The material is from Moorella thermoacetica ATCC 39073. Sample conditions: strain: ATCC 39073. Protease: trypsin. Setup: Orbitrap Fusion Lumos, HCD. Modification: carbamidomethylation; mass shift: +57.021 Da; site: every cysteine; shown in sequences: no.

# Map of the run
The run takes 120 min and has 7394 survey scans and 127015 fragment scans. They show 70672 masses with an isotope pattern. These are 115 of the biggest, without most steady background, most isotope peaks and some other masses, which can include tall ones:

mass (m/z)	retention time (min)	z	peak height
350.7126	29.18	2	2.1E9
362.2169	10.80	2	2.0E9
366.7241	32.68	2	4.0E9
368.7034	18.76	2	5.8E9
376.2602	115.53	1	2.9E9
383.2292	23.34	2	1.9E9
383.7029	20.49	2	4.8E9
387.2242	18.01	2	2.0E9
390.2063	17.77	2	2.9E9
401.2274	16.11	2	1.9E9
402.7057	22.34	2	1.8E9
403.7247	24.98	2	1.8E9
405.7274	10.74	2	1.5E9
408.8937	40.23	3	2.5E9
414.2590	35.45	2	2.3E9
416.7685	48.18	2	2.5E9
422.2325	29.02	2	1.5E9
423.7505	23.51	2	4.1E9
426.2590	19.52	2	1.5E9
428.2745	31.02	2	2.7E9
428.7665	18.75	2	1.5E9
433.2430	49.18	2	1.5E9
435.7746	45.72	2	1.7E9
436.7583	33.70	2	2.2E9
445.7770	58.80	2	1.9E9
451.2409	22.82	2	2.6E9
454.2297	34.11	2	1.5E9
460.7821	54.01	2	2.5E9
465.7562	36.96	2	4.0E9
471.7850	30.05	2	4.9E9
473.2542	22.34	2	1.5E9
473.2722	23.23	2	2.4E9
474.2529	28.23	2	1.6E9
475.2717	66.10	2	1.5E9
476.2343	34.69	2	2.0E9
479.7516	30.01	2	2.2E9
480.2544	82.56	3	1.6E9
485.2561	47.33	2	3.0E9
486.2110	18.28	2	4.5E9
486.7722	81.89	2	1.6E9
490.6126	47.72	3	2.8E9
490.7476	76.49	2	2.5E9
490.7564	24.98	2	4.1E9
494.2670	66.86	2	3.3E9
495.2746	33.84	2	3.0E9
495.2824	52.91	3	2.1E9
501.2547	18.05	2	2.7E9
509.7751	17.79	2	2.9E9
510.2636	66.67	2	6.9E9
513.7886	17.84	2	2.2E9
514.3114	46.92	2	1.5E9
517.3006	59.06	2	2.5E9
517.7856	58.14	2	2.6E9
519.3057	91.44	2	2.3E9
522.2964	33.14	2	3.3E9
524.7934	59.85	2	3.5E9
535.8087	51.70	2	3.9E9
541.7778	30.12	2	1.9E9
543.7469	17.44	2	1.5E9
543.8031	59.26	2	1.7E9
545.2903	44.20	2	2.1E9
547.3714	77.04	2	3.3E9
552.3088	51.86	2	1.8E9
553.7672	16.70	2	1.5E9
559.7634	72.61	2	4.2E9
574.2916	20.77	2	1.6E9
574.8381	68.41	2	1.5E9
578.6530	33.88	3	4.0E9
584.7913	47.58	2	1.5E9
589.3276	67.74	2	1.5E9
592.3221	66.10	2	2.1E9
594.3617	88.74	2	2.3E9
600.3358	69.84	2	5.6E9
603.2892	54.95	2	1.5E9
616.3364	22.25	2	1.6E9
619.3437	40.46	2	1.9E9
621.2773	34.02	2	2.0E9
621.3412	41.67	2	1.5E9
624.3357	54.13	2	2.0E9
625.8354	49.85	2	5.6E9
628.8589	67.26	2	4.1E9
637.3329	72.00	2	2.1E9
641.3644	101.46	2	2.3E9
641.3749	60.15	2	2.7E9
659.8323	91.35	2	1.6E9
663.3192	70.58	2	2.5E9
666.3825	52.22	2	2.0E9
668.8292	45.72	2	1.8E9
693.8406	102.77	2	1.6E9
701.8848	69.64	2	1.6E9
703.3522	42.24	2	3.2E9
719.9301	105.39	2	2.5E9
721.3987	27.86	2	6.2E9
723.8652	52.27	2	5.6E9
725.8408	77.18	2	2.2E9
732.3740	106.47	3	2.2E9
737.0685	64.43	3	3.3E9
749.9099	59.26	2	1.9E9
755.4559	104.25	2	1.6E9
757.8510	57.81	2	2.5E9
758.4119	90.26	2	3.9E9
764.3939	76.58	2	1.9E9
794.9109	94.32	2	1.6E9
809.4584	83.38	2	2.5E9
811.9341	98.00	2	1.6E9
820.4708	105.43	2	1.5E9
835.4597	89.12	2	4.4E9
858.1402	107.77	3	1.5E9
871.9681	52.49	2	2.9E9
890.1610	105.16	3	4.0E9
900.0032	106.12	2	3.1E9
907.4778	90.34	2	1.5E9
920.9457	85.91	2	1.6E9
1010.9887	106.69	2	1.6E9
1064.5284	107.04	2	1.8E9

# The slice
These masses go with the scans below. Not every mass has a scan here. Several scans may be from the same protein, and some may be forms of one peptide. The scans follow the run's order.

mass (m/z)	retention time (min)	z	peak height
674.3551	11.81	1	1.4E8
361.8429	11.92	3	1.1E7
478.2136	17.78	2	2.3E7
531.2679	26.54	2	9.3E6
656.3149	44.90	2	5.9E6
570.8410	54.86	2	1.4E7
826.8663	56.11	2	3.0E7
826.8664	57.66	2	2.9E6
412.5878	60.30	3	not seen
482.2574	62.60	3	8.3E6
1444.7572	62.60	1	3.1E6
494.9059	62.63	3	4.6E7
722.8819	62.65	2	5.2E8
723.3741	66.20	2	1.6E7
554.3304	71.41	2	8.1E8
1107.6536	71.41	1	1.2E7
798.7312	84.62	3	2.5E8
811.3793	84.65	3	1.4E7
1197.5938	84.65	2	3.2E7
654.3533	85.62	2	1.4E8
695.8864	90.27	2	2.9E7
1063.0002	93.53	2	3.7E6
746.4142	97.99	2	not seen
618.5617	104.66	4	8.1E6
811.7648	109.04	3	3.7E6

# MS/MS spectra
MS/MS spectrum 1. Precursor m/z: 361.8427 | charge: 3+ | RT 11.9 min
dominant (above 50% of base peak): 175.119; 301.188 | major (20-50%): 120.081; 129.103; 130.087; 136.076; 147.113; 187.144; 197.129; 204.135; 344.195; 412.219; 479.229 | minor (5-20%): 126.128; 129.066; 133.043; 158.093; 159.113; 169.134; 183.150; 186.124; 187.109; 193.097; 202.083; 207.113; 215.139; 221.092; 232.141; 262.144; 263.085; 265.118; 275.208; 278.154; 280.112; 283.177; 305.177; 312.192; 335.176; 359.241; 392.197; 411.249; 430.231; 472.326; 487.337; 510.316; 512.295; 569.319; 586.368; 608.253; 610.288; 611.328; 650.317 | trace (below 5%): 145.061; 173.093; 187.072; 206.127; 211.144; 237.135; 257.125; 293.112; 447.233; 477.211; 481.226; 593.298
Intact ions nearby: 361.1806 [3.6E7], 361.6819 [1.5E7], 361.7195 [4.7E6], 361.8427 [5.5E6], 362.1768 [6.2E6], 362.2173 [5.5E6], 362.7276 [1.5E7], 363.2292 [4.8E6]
Peptide: no peptide assigned

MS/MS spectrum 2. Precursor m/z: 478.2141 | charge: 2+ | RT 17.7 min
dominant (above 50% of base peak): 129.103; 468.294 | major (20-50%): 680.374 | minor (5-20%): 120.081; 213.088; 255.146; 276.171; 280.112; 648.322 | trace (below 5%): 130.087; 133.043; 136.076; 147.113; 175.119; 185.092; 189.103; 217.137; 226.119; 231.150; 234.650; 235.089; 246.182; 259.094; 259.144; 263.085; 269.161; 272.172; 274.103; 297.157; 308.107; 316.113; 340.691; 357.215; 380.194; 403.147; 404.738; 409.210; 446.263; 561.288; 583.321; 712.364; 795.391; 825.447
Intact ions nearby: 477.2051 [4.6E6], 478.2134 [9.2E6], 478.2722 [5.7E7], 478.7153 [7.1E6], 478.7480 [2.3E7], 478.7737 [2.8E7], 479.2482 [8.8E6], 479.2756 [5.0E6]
Peptide: CFSGEEVK 99%
Explained peaks:
120.08	immonium F
129.10	y1-H2O
130.09	y1-NH3
133.04	a1
147.11	y1
246.18	y2
280.11	a2
308.11	b2
357.22	y3-H2O
561.29	y5
648.32	y6
795.39	y7

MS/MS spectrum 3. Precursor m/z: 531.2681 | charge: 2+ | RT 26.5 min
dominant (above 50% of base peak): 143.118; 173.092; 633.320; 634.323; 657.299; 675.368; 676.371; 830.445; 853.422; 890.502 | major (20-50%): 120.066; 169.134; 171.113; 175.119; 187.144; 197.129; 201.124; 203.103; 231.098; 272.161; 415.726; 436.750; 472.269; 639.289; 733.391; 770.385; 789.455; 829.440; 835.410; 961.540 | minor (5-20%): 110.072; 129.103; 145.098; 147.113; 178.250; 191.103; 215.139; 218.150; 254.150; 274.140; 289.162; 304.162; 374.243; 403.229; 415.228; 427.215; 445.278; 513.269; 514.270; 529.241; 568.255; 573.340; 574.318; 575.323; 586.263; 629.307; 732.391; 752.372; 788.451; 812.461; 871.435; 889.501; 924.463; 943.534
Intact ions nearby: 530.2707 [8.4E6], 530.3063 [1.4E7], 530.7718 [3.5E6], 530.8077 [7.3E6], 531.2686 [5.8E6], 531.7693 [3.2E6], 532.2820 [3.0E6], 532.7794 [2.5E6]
Peptide: EVYHGAITAT 99%
Explained peaks:
110.07	immonium H
120.07	y1
173.09	y2-H2O
191.10	y2
201.12	a2
274.14	y3-H2O
427.22	b8-H2O 2+
529.24	b4
568.26	b5-H2O
586.26	b5
629.31	a6
639.29	b6-H2O
657.30	b6
752.37	b7-H2O
770.39	b7
853.42	b8-H2O
871.44	b8
924.46	b9-H2O

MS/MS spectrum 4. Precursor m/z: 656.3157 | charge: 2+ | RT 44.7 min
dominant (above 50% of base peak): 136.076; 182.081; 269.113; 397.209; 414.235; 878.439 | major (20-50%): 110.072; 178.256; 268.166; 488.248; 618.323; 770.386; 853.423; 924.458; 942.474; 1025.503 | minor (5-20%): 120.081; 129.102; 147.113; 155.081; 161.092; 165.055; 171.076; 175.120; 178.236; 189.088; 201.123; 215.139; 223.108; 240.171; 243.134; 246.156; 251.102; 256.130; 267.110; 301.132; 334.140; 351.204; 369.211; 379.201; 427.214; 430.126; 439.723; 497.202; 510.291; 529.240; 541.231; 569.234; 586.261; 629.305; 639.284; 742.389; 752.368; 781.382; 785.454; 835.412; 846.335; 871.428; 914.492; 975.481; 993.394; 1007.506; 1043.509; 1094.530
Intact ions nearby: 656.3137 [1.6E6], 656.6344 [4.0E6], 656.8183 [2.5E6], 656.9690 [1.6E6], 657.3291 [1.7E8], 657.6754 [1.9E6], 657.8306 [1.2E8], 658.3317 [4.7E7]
Compared with scan 3, the neutral mass is about 250.10 Da heavier. Shared peaks include scan 3's b4, b5, b7 and b8.
Peptide: EVYHGAITATSY 99%
Explained peaks:
110.07	immonium H
136.08	immonium Y
182.08	y1
201.12	a2
251.10	y2-H2O
269.11	y2
427.21	b8-H2O 2+
529.24	b4
586.26	b5
639.28	b6-H2O
742.39	a7
752.37	b7-H2O
770.39	b7
853.42	b8-H2O
871.43	b8
924.46	b9-H2O
942.47	b9
1025.50	b10-H2O
1043.51	b10

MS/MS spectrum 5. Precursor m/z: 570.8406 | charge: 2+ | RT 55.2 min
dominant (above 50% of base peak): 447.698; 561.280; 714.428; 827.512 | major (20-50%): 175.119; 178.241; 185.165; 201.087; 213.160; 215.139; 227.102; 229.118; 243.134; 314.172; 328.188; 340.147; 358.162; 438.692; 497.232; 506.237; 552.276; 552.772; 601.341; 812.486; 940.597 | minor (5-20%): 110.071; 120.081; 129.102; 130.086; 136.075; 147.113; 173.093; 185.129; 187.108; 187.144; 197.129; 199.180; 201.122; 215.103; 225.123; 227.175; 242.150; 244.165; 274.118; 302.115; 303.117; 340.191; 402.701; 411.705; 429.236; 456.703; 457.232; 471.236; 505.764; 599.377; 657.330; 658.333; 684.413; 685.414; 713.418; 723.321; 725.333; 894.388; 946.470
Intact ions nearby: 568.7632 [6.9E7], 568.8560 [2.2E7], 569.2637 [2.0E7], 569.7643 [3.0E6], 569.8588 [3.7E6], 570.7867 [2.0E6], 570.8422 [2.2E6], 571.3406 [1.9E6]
Peptide: AEILLNQAIR 99%
Explained peaks:
173.09	a2
175.12	y1
201.09	b2
314.17	b3
601.34	y5
714.43	y6
827.51	y7
940.60	y8

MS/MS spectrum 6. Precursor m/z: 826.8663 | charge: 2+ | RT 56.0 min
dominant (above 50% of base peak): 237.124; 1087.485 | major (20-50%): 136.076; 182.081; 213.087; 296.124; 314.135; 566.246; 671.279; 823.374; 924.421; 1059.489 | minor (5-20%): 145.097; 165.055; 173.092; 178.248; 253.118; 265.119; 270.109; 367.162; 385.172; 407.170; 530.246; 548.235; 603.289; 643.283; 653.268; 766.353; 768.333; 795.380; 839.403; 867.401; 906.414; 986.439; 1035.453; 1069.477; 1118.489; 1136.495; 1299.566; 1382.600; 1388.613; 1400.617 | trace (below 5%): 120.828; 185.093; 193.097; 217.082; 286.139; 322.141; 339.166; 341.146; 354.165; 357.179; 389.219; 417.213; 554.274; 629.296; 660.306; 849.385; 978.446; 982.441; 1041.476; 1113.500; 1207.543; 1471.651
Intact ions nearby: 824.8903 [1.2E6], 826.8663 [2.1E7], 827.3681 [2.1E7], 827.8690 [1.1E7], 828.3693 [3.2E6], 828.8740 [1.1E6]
Peptide: TYGPDHPVGYPDTAY 99%
Explained peaks:
136.08	immonium Y
145.10	TA-CO internal
173.09	TA internal
182.08	y1
185.09	PD-CO internal
213.09	PD internal
217.08	DT internal
237.12	a2
253.12	y2
265.12	b2
270.11	GPD internal
296.12	PDT-H2O internal
314.14	PDT internal
322.14	b3
354.17	y3
385.17	PDTA internal
407.17	GPDH internal
417.21	PVGY internal
548.24	y5-H2O
566.25	y5
603.29	PDHPVG internal
629.30	PVGYPD internal
643.28	a6
653.27	b6-H2O
671.28	b6
768.33	b7
839.40	a8
849.39	b8-H2O
867.40	b8
906.41	b9-H2O
924.42	b9
1059.49	a10
1069.48	b10-H2O
1087.49	b10
1299.57	b12
1382.60	b13-H2O
1388.61	y13
1400.62	b13
1471.65	b14

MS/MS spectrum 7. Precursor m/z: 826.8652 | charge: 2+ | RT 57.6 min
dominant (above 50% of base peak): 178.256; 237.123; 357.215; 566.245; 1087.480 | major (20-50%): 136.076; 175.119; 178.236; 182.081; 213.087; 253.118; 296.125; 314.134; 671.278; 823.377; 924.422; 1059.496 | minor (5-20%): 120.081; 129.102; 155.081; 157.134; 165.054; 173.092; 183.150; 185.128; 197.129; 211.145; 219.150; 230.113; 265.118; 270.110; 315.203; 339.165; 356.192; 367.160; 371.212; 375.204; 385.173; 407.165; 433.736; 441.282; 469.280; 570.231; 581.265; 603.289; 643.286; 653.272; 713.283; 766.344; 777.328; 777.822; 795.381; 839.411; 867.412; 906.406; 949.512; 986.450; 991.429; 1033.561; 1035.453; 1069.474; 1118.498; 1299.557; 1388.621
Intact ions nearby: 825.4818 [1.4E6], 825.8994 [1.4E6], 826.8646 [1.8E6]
Same precursor as scan 6, but 2 min later. Recurring here: scan 6's b6, b9, b10, b12, y1, y2, y5 and y13.
Peptide: TYGPDHPVGYPDTAY 99%
Explained peaks:
136.08	immonium Y
182.08	y1
237.12	a2
253.12	y2
265.12	b2
270.11	GPD internal
296.13	PDT-H2O internal
314.13	PDT internal
385.17	PDTA internal
407.17	GPDH internal
566.25	y5
603.29	PDHPVG internal
643.29	a6
653.27	b6-H2O
671.28	b6
906.41	b9-H2O
924.42	b9
1059.50	a10
1069.47	b10-H2O
1087.48	b10
1299.56	b12
1388.62	y13

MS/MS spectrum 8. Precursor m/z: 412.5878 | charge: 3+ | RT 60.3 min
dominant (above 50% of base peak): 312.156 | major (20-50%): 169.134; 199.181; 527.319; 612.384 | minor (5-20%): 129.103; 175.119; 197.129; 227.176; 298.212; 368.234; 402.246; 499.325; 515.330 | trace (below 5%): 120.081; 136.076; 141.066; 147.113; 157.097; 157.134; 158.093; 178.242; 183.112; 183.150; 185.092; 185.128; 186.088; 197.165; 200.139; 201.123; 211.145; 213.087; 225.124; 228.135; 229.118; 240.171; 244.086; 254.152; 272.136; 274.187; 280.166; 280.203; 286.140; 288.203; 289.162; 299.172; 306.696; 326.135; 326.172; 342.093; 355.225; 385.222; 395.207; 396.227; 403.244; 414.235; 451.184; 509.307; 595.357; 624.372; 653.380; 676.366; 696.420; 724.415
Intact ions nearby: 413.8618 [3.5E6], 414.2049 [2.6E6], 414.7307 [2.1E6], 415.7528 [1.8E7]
Peptide: KLGDLPPILNR 99%
Explained peaks:
158.09	y1-NH3
175.12	y1
272.14	y2-NH3
286.14	LGD internal
289.16	y2
306.70	y5 2+
326.17	DLP internal
355.23	y6 2+
385.22	y3-NH3
396.23	b4-H2O
402.25	y3
414.24	b4
499.33	a5
509.31	b5-H2O
515.33	y4
527.32	b5
595.36	y5-NH3
612.38	y5
624.37	b6

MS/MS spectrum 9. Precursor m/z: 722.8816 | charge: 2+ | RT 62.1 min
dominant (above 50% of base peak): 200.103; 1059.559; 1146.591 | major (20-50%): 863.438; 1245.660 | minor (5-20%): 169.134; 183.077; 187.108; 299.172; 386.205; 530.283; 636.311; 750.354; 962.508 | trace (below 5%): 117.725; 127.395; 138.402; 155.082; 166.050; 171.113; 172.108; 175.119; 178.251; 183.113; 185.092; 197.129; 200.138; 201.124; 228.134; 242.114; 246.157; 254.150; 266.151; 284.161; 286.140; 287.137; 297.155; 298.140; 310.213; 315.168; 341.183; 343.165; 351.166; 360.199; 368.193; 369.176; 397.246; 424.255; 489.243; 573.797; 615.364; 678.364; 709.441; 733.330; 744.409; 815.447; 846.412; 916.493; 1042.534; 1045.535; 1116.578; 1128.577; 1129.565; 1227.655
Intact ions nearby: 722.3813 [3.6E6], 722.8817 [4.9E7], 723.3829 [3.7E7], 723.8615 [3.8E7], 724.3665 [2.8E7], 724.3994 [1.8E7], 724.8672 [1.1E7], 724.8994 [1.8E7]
Peptide: AQVSPVLNFENAR 99%
Explained peaks:
169.13	PV-CO internal
172.11	a2
175.12	y1
183.08	b2-NH3
185.09	SP internal
187.11	VS internal
197.13	PV internal
200.10	b2
200.14	QV-CO internal
228.13	QV internal
246.16	y2
266.15	VSP-H2O internal
284.16	VSP internal
297.16	QVS-H2O internal
299.17	b3
310.21	PVL internal
315.17	QVS internal
360.20	y3
368.19	b4-H2O
369.18	b4-NH3
386.21	b4
397.25	SPVL internal
424.26	PVLN internal
489.24	y4
530.28	y9 2+
573.80	y10 2+
636.31	y5
678.36	y12-H2O 2+
733.33	y6-NH3
750.35	y6
846.41	y7-NH3
863.44	y7
962.51	y8
1042.53	y9-NH3
1059.56	y9
1128.58	y10-H2O
1129.57	y10-NH3
1146.59	y10
1227.66	y11-H2O
1245.66	y11
Probably mixed in: VADIETAEPIMVR (2+, m/z 722.38): b2 171.11, b3 286.14, y5 615.36, y6 744.41, y7 815.45, y8 916.49, y9 1045.54

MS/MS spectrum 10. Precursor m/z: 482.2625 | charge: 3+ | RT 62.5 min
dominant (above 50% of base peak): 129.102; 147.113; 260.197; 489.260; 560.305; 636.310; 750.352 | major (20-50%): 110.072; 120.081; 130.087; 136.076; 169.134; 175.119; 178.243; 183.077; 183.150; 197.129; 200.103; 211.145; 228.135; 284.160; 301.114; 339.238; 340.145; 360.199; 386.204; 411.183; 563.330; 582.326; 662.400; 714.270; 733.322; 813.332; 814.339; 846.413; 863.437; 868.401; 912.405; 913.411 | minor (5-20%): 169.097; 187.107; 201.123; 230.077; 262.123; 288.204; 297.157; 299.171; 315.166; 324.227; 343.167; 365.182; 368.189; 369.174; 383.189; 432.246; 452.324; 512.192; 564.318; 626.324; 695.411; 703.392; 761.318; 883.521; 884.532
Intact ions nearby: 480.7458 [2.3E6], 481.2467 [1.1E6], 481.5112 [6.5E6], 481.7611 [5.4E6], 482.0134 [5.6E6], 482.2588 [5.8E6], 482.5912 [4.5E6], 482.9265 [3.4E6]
The same neutral mass as scan 9, at another charge and at about the same time. The peaks in common include scan 9's b2, b3, b4, y1, y3, y5, y6 and y7.
Peptide: AQVSPVLNFENAR 90%
Explained peaks:
120.08	immonium F
175.12	y1
183.08	b2-NH3
200.10	b2
284.16	VSP internal
297.16	QVS-H2O internal
299.17	b3
315.17	QVS internal
360.20	y3
368.19	b4-H2O
369.17	b4-NH3
386.20	b4
564.32	b6-H2O
582.33	b6
636.31	y5
695.41	b7
733.32	y6-NH3
750.35	y6
846.41	y7-NH3
863.44	y7

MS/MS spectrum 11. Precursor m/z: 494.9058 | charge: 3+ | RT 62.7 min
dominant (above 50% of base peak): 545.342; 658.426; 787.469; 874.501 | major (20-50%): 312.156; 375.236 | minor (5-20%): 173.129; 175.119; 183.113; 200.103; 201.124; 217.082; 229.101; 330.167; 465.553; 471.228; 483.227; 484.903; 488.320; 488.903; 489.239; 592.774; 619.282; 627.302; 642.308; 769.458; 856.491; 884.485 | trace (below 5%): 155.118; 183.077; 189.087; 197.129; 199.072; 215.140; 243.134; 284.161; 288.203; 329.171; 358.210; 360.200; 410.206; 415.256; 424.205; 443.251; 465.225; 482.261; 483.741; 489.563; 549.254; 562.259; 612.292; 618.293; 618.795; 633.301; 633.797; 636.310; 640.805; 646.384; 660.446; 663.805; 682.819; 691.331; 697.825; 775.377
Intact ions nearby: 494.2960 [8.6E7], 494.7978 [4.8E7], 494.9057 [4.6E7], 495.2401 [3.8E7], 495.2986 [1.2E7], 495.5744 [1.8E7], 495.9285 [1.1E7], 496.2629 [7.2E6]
Peptide: unidentified

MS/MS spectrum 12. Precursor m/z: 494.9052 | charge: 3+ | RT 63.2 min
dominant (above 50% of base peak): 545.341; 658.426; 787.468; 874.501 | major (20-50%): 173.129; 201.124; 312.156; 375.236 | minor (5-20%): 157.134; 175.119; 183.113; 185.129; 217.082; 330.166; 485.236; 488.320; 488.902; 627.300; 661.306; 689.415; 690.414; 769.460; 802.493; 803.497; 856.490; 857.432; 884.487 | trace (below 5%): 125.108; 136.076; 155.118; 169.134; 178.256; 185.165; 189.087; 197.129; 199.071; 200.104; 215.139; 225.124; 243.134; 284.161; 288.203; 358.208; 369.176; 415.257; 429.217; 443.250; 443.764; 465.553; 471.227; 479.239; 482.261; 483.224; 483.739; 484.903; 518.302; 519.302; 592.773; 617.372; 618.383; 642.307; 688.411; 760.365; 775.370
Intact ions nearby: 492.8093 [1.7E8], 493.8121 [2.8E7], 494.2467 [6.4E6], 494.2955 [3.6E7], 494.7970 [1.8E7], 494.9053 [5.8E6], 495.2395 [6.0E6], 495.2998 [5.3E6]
Peptide: unknown

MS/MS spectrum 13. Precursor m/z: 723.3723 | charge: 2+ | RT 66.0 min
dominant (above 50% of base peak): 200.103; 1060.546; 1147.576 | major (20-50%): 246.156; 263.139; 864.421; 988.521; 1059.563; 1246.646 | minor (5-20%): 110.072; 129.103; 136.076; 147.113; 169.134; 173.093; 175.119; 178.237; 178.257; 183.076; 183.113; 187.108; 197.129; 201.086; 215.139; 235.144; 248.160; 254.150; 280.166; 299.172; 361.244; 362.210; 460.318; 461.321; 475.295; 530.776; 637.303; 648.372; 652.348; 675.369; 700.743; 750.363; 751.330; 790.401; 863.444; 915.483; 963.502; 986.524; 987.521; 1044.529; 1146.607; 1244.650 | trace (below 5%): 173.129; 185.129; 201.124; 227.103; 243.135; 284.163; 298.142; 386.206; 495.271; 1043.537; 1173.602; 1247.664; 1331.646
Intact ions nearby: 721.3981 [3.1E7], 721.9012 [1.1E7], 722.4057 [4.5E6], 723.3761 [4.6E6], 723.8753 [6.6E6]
Against scan 10, this peptide measures about 0.96 Da heavier. The peaks in common include scan 10's b2, b3, b4 and y1. Shifted by that mass: that scan's y7 to 864.42.
Peptide: AQVSPVLNFEN(deam)AR 95%
Explained peaks:
169.13	PV-CO internal
175.12	y1
183.08	b2-NH3
187.11	VS internal
197.13	PV internal
200.10	b2
246.16	y2
284.16	VSP internal
299.17	b3
386.21	b4
530.78	y9 2+
864.42	y7
1060.55	y9
1147.58	y10
1246.65	y11

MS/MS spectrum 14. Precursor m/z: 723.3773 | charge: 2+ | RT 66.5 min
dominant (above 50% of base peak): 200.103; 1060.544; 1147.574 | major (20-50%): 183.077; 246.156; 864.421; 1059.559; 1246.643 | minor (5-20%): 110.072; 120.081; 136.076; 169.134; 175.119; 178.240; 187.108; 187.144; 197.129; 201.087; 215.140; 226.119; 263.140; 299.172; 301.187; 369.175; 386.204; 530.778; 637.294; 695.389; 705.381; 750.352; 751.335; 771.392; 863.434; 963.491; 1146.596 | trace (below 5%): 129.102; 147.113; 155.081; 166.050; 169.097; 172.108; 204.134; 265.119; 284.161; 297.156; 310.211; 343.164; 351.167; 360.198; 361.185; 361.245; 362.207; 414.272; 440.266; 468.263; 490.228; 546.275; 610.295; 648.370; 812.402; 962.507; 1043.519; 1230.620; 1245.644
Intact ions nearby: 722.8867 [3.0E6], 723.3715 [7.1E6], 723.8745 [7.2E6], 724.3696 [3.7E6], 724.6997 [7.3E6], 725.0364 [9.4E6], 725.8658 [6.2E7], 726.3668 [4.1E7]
Same precursor as scan 13 and at about the same time. Shared peaks include that scan's b4, y1, y2, y7, y9, y9 2+, y10 and y11.
Peptide: AQVSPVLNFEN(deam)AR 98%
Explained peaks:
120.08	immonium F
169.10	VS-H2O internal
169.13	PV-CO internal
172.11	a2
175.12	y1
183.08	b2-NH3
187.11	VS internal
197.13	PV internal
200.10	b2
246.16	y2
284.16	VSP internal
299.17	b3
310.21	PVL internal
361.19	y3
369.18	b4-NH3
386.20	b4
490.23	y4
530.78	y9 2+
637.29	y5
751.34	y6
864.42	y7
963.49	y8
1043.52	y9-NH3
1060.54	y9
1147.57	y10
1246.64	y11

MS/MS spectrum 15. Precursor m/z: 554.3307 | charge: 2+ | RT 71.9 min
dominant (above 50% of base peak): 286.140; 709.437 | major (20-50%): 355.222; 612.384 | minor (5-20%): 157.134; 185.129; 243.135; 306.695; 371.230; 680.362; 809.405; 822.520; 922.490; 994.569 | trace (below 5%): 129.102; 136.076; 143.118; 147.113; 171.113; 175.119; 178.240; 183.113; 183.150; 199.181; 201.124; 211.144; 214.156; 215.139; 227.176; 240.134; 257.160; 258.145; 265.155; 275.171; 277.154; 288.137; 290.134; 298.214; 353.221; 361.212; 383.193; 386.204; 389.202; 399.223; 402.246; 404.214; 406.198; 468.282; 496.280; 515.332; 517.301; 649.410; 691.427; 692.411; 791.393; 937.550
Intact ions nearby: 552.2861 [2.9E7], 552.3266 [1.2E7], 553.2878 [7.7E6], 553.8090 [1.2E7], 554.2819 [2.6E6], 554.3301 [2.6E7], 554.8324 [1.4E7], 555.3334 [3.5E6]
Compared with scan 8, the neutral mass is about 128.09 Da lighter. The peaks in common include scan 8's y1, y3, y4, y5, y5 2+ and y6 2+. Moved by the same mass: that scan's b4 to 286.14 (b3 here), b5 to 399.22 (b4 here), b6 to 496.28 (b5 here).
Peptide: LGDLPPILNR 99%
Explained peaks:
143.12	a2
171.11	b2
175.12	y1
183.15	LP-CO internal
199.18	IL-CO internal
211.14	LP internal
227.18	IL internal
258.15	a3
286.14	b3
306.70	y5 2+
355.22	y6 2+
371.23	a4
383.19	GDLP internal
399.22	b4
402.25	y3
468.28	a5
496.28	b5
515.33	y4
612.38	y5
692.41	y6-NH3
709.44	y6
822.52	y7
937.55	y8
994.57	y9

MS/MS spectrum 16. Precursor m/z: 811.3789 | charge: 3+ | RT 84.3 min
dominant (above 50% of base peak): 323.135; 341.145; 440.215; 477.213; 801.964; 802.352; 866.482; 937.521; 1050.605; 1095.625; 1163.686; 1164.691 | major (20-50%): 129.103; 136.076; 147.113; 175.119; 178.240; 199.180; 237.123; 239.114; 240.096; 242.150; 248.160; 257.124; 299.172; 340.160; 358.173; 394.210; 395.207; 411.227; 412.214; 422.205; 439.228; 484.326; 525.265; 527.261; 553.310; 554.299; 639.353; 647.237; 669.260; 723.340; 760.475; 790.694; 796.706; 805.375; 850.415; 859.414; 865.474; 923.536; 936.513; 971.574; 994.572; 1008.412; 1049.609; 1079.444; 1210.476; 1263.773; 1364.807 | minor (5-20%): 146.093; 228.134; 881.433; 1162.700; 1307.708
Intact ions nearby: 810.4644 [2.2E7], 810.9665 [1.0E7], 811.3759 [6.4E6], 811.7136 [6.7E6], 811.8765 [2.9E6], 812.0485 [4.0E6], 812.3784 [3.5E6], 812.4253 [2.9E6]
Peptide: TYGPDHPVGYPDTAYYLPVIR + a calcium ion in place of two protons (+37.947 Da) (site open) 40%
Explained peaks:
136.08	immonium Y
175.12	y1
237.12	a2
484.33	y4
669.26	b12 2+
723.34	y19 3+
760.48	y6
805.38	parent-H2O 3+
923.54	y7
994.57	y8
1095.63	y9
1307.71	y11

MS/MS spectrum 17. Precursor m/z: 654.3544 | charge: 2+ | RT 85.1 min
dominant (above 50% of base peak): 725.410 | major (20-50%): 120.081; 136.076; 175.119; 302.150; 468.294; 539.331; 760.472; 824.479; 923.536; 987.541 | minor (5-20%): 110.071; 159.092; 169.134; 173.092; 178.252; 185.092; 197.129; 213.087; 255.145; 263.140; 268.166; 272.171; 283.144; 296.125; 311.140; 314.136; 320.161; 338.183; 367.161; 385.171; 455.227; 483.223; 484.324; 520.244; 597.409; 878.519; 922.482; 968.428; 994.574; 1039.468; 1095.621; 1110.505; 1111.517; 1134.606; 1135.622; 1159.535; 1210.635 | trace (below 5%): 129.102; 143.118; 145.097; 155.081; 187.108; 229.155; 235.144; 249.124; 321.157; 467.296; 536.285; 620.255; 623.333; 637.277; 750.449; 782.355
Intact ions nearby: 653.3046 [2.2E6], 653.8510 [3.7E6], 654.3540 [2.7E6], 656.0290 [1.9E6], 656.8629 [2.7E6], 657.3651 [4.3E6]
Peptide: PDTAYYLPVIR 99%
Explained peaks:
136.08	immonium Y
175.12	y1
185.09	a2
213.09	b2
296.13	b3-H2O
314.14	b3
367.16	b4-H2O
385.17	b4
467.30	y4-NH3
484.32	y4
597.41	y5
760.47	y6
923.54	y7
994.57	y8
1095.62	y9
Probably mixed in: ATFYVWAPVPR (2+, m/z 653.85): b2 173.09, y2 272.17, b3 320.16, y4 468.29, b4 483.22, y5 539.33, y6 725.41, y7 824.48, y8 987.54, y9 1134.61

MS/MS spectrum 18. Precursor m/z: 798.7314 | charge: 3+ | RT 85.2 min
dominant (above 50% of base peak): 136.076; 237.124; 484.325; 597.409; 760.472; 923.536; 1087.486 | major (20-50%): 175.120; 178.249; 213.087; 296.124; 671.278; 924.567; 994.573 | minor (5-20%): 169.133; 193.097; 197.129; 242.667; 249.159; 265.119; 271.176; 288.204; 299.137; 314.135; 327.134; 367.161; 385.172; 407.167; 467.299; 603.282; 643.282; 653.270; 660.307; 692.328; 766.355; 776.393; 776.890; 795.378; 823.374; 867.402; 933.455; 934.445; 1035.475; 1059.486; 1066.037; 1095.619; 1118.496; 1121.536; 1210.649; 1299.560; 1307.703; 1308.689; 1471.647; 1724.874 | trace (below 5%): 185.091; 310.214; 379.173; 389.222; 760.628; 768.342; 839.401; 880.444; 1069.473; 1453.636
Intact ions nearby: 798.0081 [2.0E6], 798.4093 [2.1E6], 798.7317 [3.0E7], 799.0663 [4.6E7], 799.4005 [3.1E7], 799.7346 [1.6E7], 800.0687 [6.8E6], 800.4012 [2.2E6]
Against scan 6, this peptide measures about 741.45 Da heavier. Shared peaks include scan 6's b2, b6, b8, b10, b12 and b14. Moved by the same mass: scan 6's y1 to 923.54 (y7 here), y2 to 994.57 (y8 here), y3 to 1095.62 (y9 here), y5 to 1307.70 (y11 here).
Peptide: TYGPDHPVGYPDTAYYLPVIR 99%
Explained peaks:
136.08	immonium Y
169.13	PV-CO internal
175.12	y1
185.09	PD-CO internal
197.13	PV internal
213.09	PD internal
237.12	a2
242.67	y4 2+
265.12	b2
271.18	y2-NH3
288.20	y2
296.12	PDT-H2O internal
299.14	YY-CO internal
310.21	LPV internal
314.14	PDT internal
327.13	YY internal
385.17	PDTA internal
407.17	GPDH internal
467.30	y4-NH3
484.33	y4
597.41	y5
643.28	a6
653.27	b6-H2O
671.28	b6
760.47	y6
839.40	a8
867.40	b8
923.54	y7
994.57	y8
1059.49	a10
1069.47	b10-H2O
1087.49	b10
1095.62	y9
1210.65	y10
1299.56	b12
1307.70	y11
1453.64	b14-H2O
1471.65	b14

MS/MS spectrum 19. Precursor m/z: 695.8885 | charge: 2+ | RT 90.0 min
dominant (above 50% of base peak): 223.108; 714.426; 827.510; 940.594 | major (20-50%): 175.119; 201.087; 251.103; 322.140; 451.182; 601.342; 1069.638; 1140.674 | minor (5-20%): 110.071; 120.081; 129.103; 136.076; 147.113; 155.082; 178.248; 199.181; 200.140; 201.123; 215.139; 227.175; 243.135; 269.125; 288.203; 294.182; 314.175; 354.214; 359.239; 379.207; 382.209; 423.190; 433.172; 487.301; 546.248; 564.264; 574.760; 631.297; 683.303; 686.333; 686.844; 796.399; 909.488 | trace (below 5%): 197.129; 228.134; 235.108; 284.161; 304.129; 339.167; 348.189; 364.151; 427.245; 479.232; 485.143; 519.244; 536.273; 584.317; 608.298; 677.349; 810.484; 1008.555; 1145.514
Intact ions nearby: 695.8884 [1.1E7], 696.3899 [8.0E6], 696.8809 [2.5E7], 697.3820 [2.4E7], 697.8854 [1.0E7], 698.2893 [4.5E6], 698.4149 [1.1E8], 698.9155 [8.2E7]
Compared with scan 5, the neutral mass is about 250.10 Da heavier. The peaks in common include scan 5's y1, y5, y6, y7 and y8. Moved by the same mass: scan 5's b2 to 451.18 (b4 here), b3 to 564.26 (b5 here).
Peptide: SYAEILLNQAIR 99%
Explained peaks:
136.08	immonium Y
175.12	y1
199.18	IL-CO internal
200.14	LN-CO internal
201.09	AE internal
215.14	EI-CO internal
223.11	a2
227.18	IL internal
228.13	LN internal
235.11	YA internal
243.14	EI internal
251.10	b2
288.20	y2
304.13	b3-H2O
322.14	b3
359.24	y3
364.15	YAE internal
423.19	a4
433.17	b4-H2O
451.18	b4
487.30	y4
536.27	a5
564.26	b5
584.32	y5-NH3
601.34	y5
677.35	b6
714.43	y6
810.48	y7-NH3
827.51	y7
940.59	y8
1069.64	y9
1140.67	y10

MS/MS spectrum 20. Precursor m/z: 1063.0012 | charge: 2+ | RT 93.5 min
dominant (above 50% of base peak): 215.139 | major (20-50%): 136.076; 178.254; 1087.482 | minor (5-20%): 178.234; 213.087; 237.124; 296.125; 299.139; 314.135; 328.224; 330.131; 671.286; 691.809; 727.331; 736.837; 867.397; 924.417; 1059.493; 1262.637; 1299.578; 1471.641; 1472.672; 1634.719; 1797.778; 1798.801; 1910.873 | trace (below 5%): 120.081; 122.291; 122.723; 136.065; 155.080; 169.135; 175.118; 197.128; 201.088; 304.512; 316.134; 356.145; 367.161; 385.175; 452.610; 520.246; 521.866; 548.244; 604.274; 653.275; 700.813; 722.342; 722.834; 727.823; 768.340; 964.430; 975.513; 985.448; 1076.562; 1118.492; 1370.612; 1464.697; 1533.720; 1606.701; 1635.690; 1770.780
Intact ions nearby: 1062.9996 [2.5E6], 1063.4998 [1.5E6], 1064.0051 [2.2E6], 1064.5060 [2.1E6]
Against scan 18, the neutral mass is about 269.18 Da lighter. Recurring here: that scan's b6, b8, b10, b12 and b14. Moved by the same mass: scan 18's y4 to 215.14 (y2 here), y5 to 328.22 (y3 here).
Peptide: TYGPDHPVGYPDTAYYLPV 99%
Explained peaks:
136.08	immonium Y
155.08	GP internal
197.13	y2-H2O
213.09	PD internal
215.14	y2
237.12	a2
296.13	PDT-H2O internal
314.14	PDT internal
328.22	y3
385.18	PDTA internal
653.28	b6-H2O
671.29	b6
691.81	b13-H2O 2+
700.81	b13 2+
727.33	b14-H2O 2+
768.34	b7
867.40	b8
924.42	b9
1059.49	a10
1087.48	b10
1299.58	b12
1471.64	b14
1634.72	b15
1797.78	b16
1910.87	b17

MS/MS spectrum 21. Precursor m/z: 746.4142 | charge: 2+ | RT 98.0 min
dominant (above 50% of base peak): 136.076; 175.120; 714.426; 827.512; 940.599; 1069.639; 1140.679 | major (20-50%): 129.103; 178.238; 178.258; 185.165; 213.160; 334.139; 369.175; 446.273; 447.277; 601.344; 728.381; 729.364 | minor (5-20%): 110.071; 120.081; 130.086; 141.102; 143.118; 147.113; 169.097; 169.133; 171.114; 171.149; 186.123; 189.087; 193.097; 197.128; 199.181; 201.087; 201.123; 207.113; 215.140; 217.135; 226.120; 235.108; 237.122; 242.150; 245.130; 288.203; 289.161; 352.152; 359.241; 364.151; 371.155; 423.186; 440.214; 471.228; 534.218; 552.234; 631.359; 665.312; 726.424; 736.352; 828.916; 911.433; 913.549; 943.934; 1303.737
Compared with scan 19, the neutral mass is about 101.05 Da heavier. Recurring here: that scan's y2, y3, y5, y6, y7, y8, y9 and y10. Moved by the same mass: scan 19's b2 to 352.15 (b3 here), b3 to 423.19 (b4 here), b4 to 552.23 (b5 here), b5 to 665.31 (b6 here).
Peptide: TSYAEILLNQAIR 99%
Explained peaks:
136.08	immonium Y
175.12	y1
189.09	b2
201.09	AE internal
207.11	YA-CO internal
235.11	YA internal
288.20	y2
334.14	b3-H2O
352.15	b3
359.24	y3
364.15	YAE internal
423.19	b4
534.22	b5-H2O
552.23	b5
601.34	y5
665.31	b6
714.43	y6
827.51	y7
940.60	y8
1069.64	y9
1140.68	y10
1303.74	y11

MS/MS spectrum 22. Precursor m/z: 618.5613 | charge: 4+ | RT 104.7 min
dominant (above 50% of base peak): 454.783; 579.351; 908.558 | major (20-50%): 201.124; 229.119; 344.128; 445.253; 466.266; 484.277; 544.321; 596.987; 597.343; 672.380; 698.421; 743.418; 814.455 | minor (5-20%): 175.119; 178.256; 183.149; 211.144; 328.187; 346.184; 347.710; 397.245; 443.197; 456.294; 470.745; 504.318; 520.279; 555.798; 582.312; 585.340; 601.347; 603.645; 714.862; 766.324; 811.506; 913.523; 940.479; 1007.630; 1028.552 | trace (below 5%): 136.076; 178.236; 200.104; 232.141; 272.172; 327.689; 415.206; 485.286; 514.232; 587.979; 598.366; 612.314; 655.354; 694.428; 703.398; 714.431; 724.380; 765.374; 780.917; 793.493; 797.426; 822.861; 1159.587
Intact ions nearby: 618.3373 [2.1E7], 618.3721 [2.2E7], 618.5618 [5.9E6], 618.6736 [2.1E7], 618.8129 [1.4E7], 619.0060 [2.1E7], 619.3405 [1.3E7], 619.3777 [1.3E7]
Peptide: EVYHGAITATSYAEILLNQAIR with a calcium ion in place of two protons (+37.947 Da); the site is not settled 35%
Explained peaks:
136.08	immonium Y
175.12	y1
201.12	a2
229.12	b2
601.35	y5
714.43	y6
714.86	y12 2+
765.37	y13 2+
766.32	b14 2+
822.86	b15 2+

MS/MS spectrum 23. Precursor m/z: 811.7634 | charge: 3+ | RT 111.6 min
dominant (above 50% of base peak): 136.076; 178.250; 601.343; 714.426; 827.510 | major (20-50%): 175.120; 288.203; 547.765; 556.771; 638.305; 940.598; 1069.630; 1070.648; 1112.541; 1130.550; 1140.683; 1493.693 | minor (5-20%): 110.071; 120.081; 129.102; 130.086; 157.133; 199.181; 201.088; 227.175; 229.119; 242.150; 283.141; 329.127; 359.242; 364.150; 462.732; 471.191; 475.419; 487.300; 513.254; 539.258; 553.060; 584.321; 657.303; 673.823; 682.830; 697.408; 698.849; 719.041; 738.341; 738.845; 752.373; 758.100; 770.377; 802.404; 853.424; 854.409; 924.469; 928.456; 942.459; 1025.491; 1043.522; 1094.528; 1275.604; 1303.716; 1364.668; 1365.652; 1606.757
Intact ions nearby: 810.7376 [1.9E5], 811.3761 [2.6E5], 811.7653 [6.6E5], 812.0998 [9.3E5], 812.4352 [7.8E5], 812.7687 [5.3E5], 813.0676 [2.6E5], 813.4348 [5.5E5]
Relative to scan 21, the neutral mass is about 941.45 Da heavier. Shared peaks include scan 21's y3, y5, y6, y7, y8, y9, y10 and y11. Moved by the same mass: scan 21's b2 to 1130.55 (b11 here), b4 to 1364.67 (b13 here), b5 to 1493.69 (b14 here), b6 to 1606.76 (b15 here).
Peptide: EVYHGAITATSYAEILLNQAIR 99%
Explained peaks:
110.07	immonium H
136.08	immonium Y
175.12	y1
199.18	IL-CO internal
201.09	AE internal
227.18	IL internal
229.12	b2
242.15	GAI internal
288.20	y2
359.24	y3
364.15	YAE internal
462.73	b9-H2O 2+
487.30	y4
513.25	b10-H2O 2+
556.77	b11-H2O 2+
584.32	y5-NH3
601.34	y5
638.31	b12-H2O 2+
657.30	b6
673.82	b13-H2O 2+
682.83	b13 2+
697.41	y6-NH3
714.43	y6
738.34	b14-H2O 2+
738.85	b14-H2O 2+ iso1
752.37	b7-H2O
770.38	b7
827.51	y7
853.42	b8-H2O
924.47	b9-H2O
940.60	y8
942.46	b9
1025.49	b10-H2O
1043.52	b10
1069.63	y9
1112.54	b11-H2O
1130.55	b11
1140.68	y10
1275.60	b12-H2O
1303.72	y11
1364.67	b13
1493.69	b14
1606.76	b15

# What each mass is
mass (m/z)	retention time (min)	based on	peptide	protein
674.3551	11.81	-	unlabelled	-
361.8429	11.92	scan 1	unlabelled	-
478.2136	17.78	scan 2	CFSGEEVK	Carbon monoxide dehydrogenase/acetyl-CoA synthase subunit alpha (P27988)
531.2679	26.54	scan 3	EVYHGAITAT	Carbon monoxide dehydrogenase/acetyl-CoA synthase subunit alpha (P27988)
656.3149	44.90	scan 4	EVYHGAITATSY	Carbon monoxide dehydrogenase/acetyl-CoA synthase subunit alpha (P27988)
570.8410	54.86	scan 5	AEILLNQAIR	Carbon monoxide dehydrogenase/acetyl-CoA synthase subunit alpha (P27988)
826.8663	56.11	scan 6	TYGPDHPVGYPDTAY	Carbon monoxide dehydrogenase/acetyl-CoA synthase subunit alpha (P27988)
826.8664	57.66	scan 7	TYGPDHPVGYPDTAY	Carbon monoxide dehydrogenase/acetyl-CoA synthase subunit alpha (P27988)
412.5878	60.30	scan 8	KLGDLPPILNR	Carbon monoxide dehydrogenase/acetyl-CoA synthase subunit alpha (P27988)
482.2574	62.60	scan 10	AQVSPVLNFENAR	Carbon monoxide dehydrogenase/acetyl-CoA synthase subunit alpha (P27988)
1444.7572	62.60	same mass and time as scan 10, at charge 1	AQVSPVLNFENAR	Carbon monoxide dehydrogenase/acetyl-CoA synthase subunit alpha (P27988)
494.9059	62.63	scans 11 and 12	unlabelled	-
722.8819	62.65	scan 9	AQVSPVLNFENAR	Carbon monoxide dehydrogenase/acetyl-CoA synthase subunit alpha (P27988)
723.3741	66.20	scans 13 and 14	AQVSPVLNFEN(deam)AR	Carbon monoxide dehydrogenase/acetyl-CoA synthase subunit alpha (P27988)
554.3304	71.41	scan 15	LGDLPPILNR	Carbon monoxide dehydrogenase/acetyl-CoA synthase subunit alpha (P27988)
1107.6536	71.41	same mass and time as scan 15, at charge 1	LGDLPPILNR	Carbon monoxide dehydrogenase/acetyl-CoA synthase subunit alpha (P27988)
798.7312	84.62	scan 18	TYGPDHPVGYPDTAYYLPVIR	Carbon monoxide dehydrogenase/acetyl-CoA synthase subunit alpha (P27988)
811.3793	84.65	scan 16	TYGPDHPVGYPDTAYYLPVIR plus a calcium ion in place of two protons (+37.947 Da), site not determined (only a guess)	Carbon monoxide dehydrogenase/acetyl-CoA synthase subunit alpha (P27988), if the peptide is right
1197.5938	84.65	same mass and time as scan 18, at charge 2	TYGPDHPVGYPDTAYYLPVIR	Carbon monoxide dehydrogenase/acetyl-CoA synthase subunit alpha (P27988)
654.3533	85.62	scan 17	PDTAYYLPVIR	Carbon monoxide dehydrogenase/acetyl-CoA synthase subunit alpha (P27988)
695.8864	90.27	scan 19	SYAEILLNQAIR	Carbon monoxide dehydrogenase/acetyl-CoA synthase subunit alpha (P27988)
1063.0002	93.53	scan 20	TYGPDHPVGYPDTAYYLPV	Carbon monoxide dehydrogenase/acetyl-CoA synthase subunit alpha (P27988)
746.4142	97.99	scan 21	TSYAEILLNQAIR	Carbon monoxide dehydrogenase/acetyl-CoA synthase subunit alpha (P27988)
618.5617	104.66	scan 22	EVYHGAITATSYAEILLNQAIR plus a calcium ion in place of two protons (+37.947 Da), site not determined (only a guess)	Carbon monoxide dehydrogenase/acetyl-CoA synthase subunit alpha (P27988), if the peptide is right
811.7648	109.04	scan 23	EVYHGAITATSYAEILLNQAIR	Carbon monoxide dehydrogenase/acetyl-CoA synthase subunit alpha (P27988)

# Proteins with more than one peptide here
- Scans 2, 3, 4, 5, 6, 7, 8, 9, 10, 13, 14, 15, 17, 18, 19, 20, 21 and 23: 14 peptides of Carbon monoxide dehydrogenase/acetyl-CoA synthase subunit alpha (P27988). These scans cover residues 24-85 and 88-100 of its 729 residues. Scans 16 and 22 may belong here too.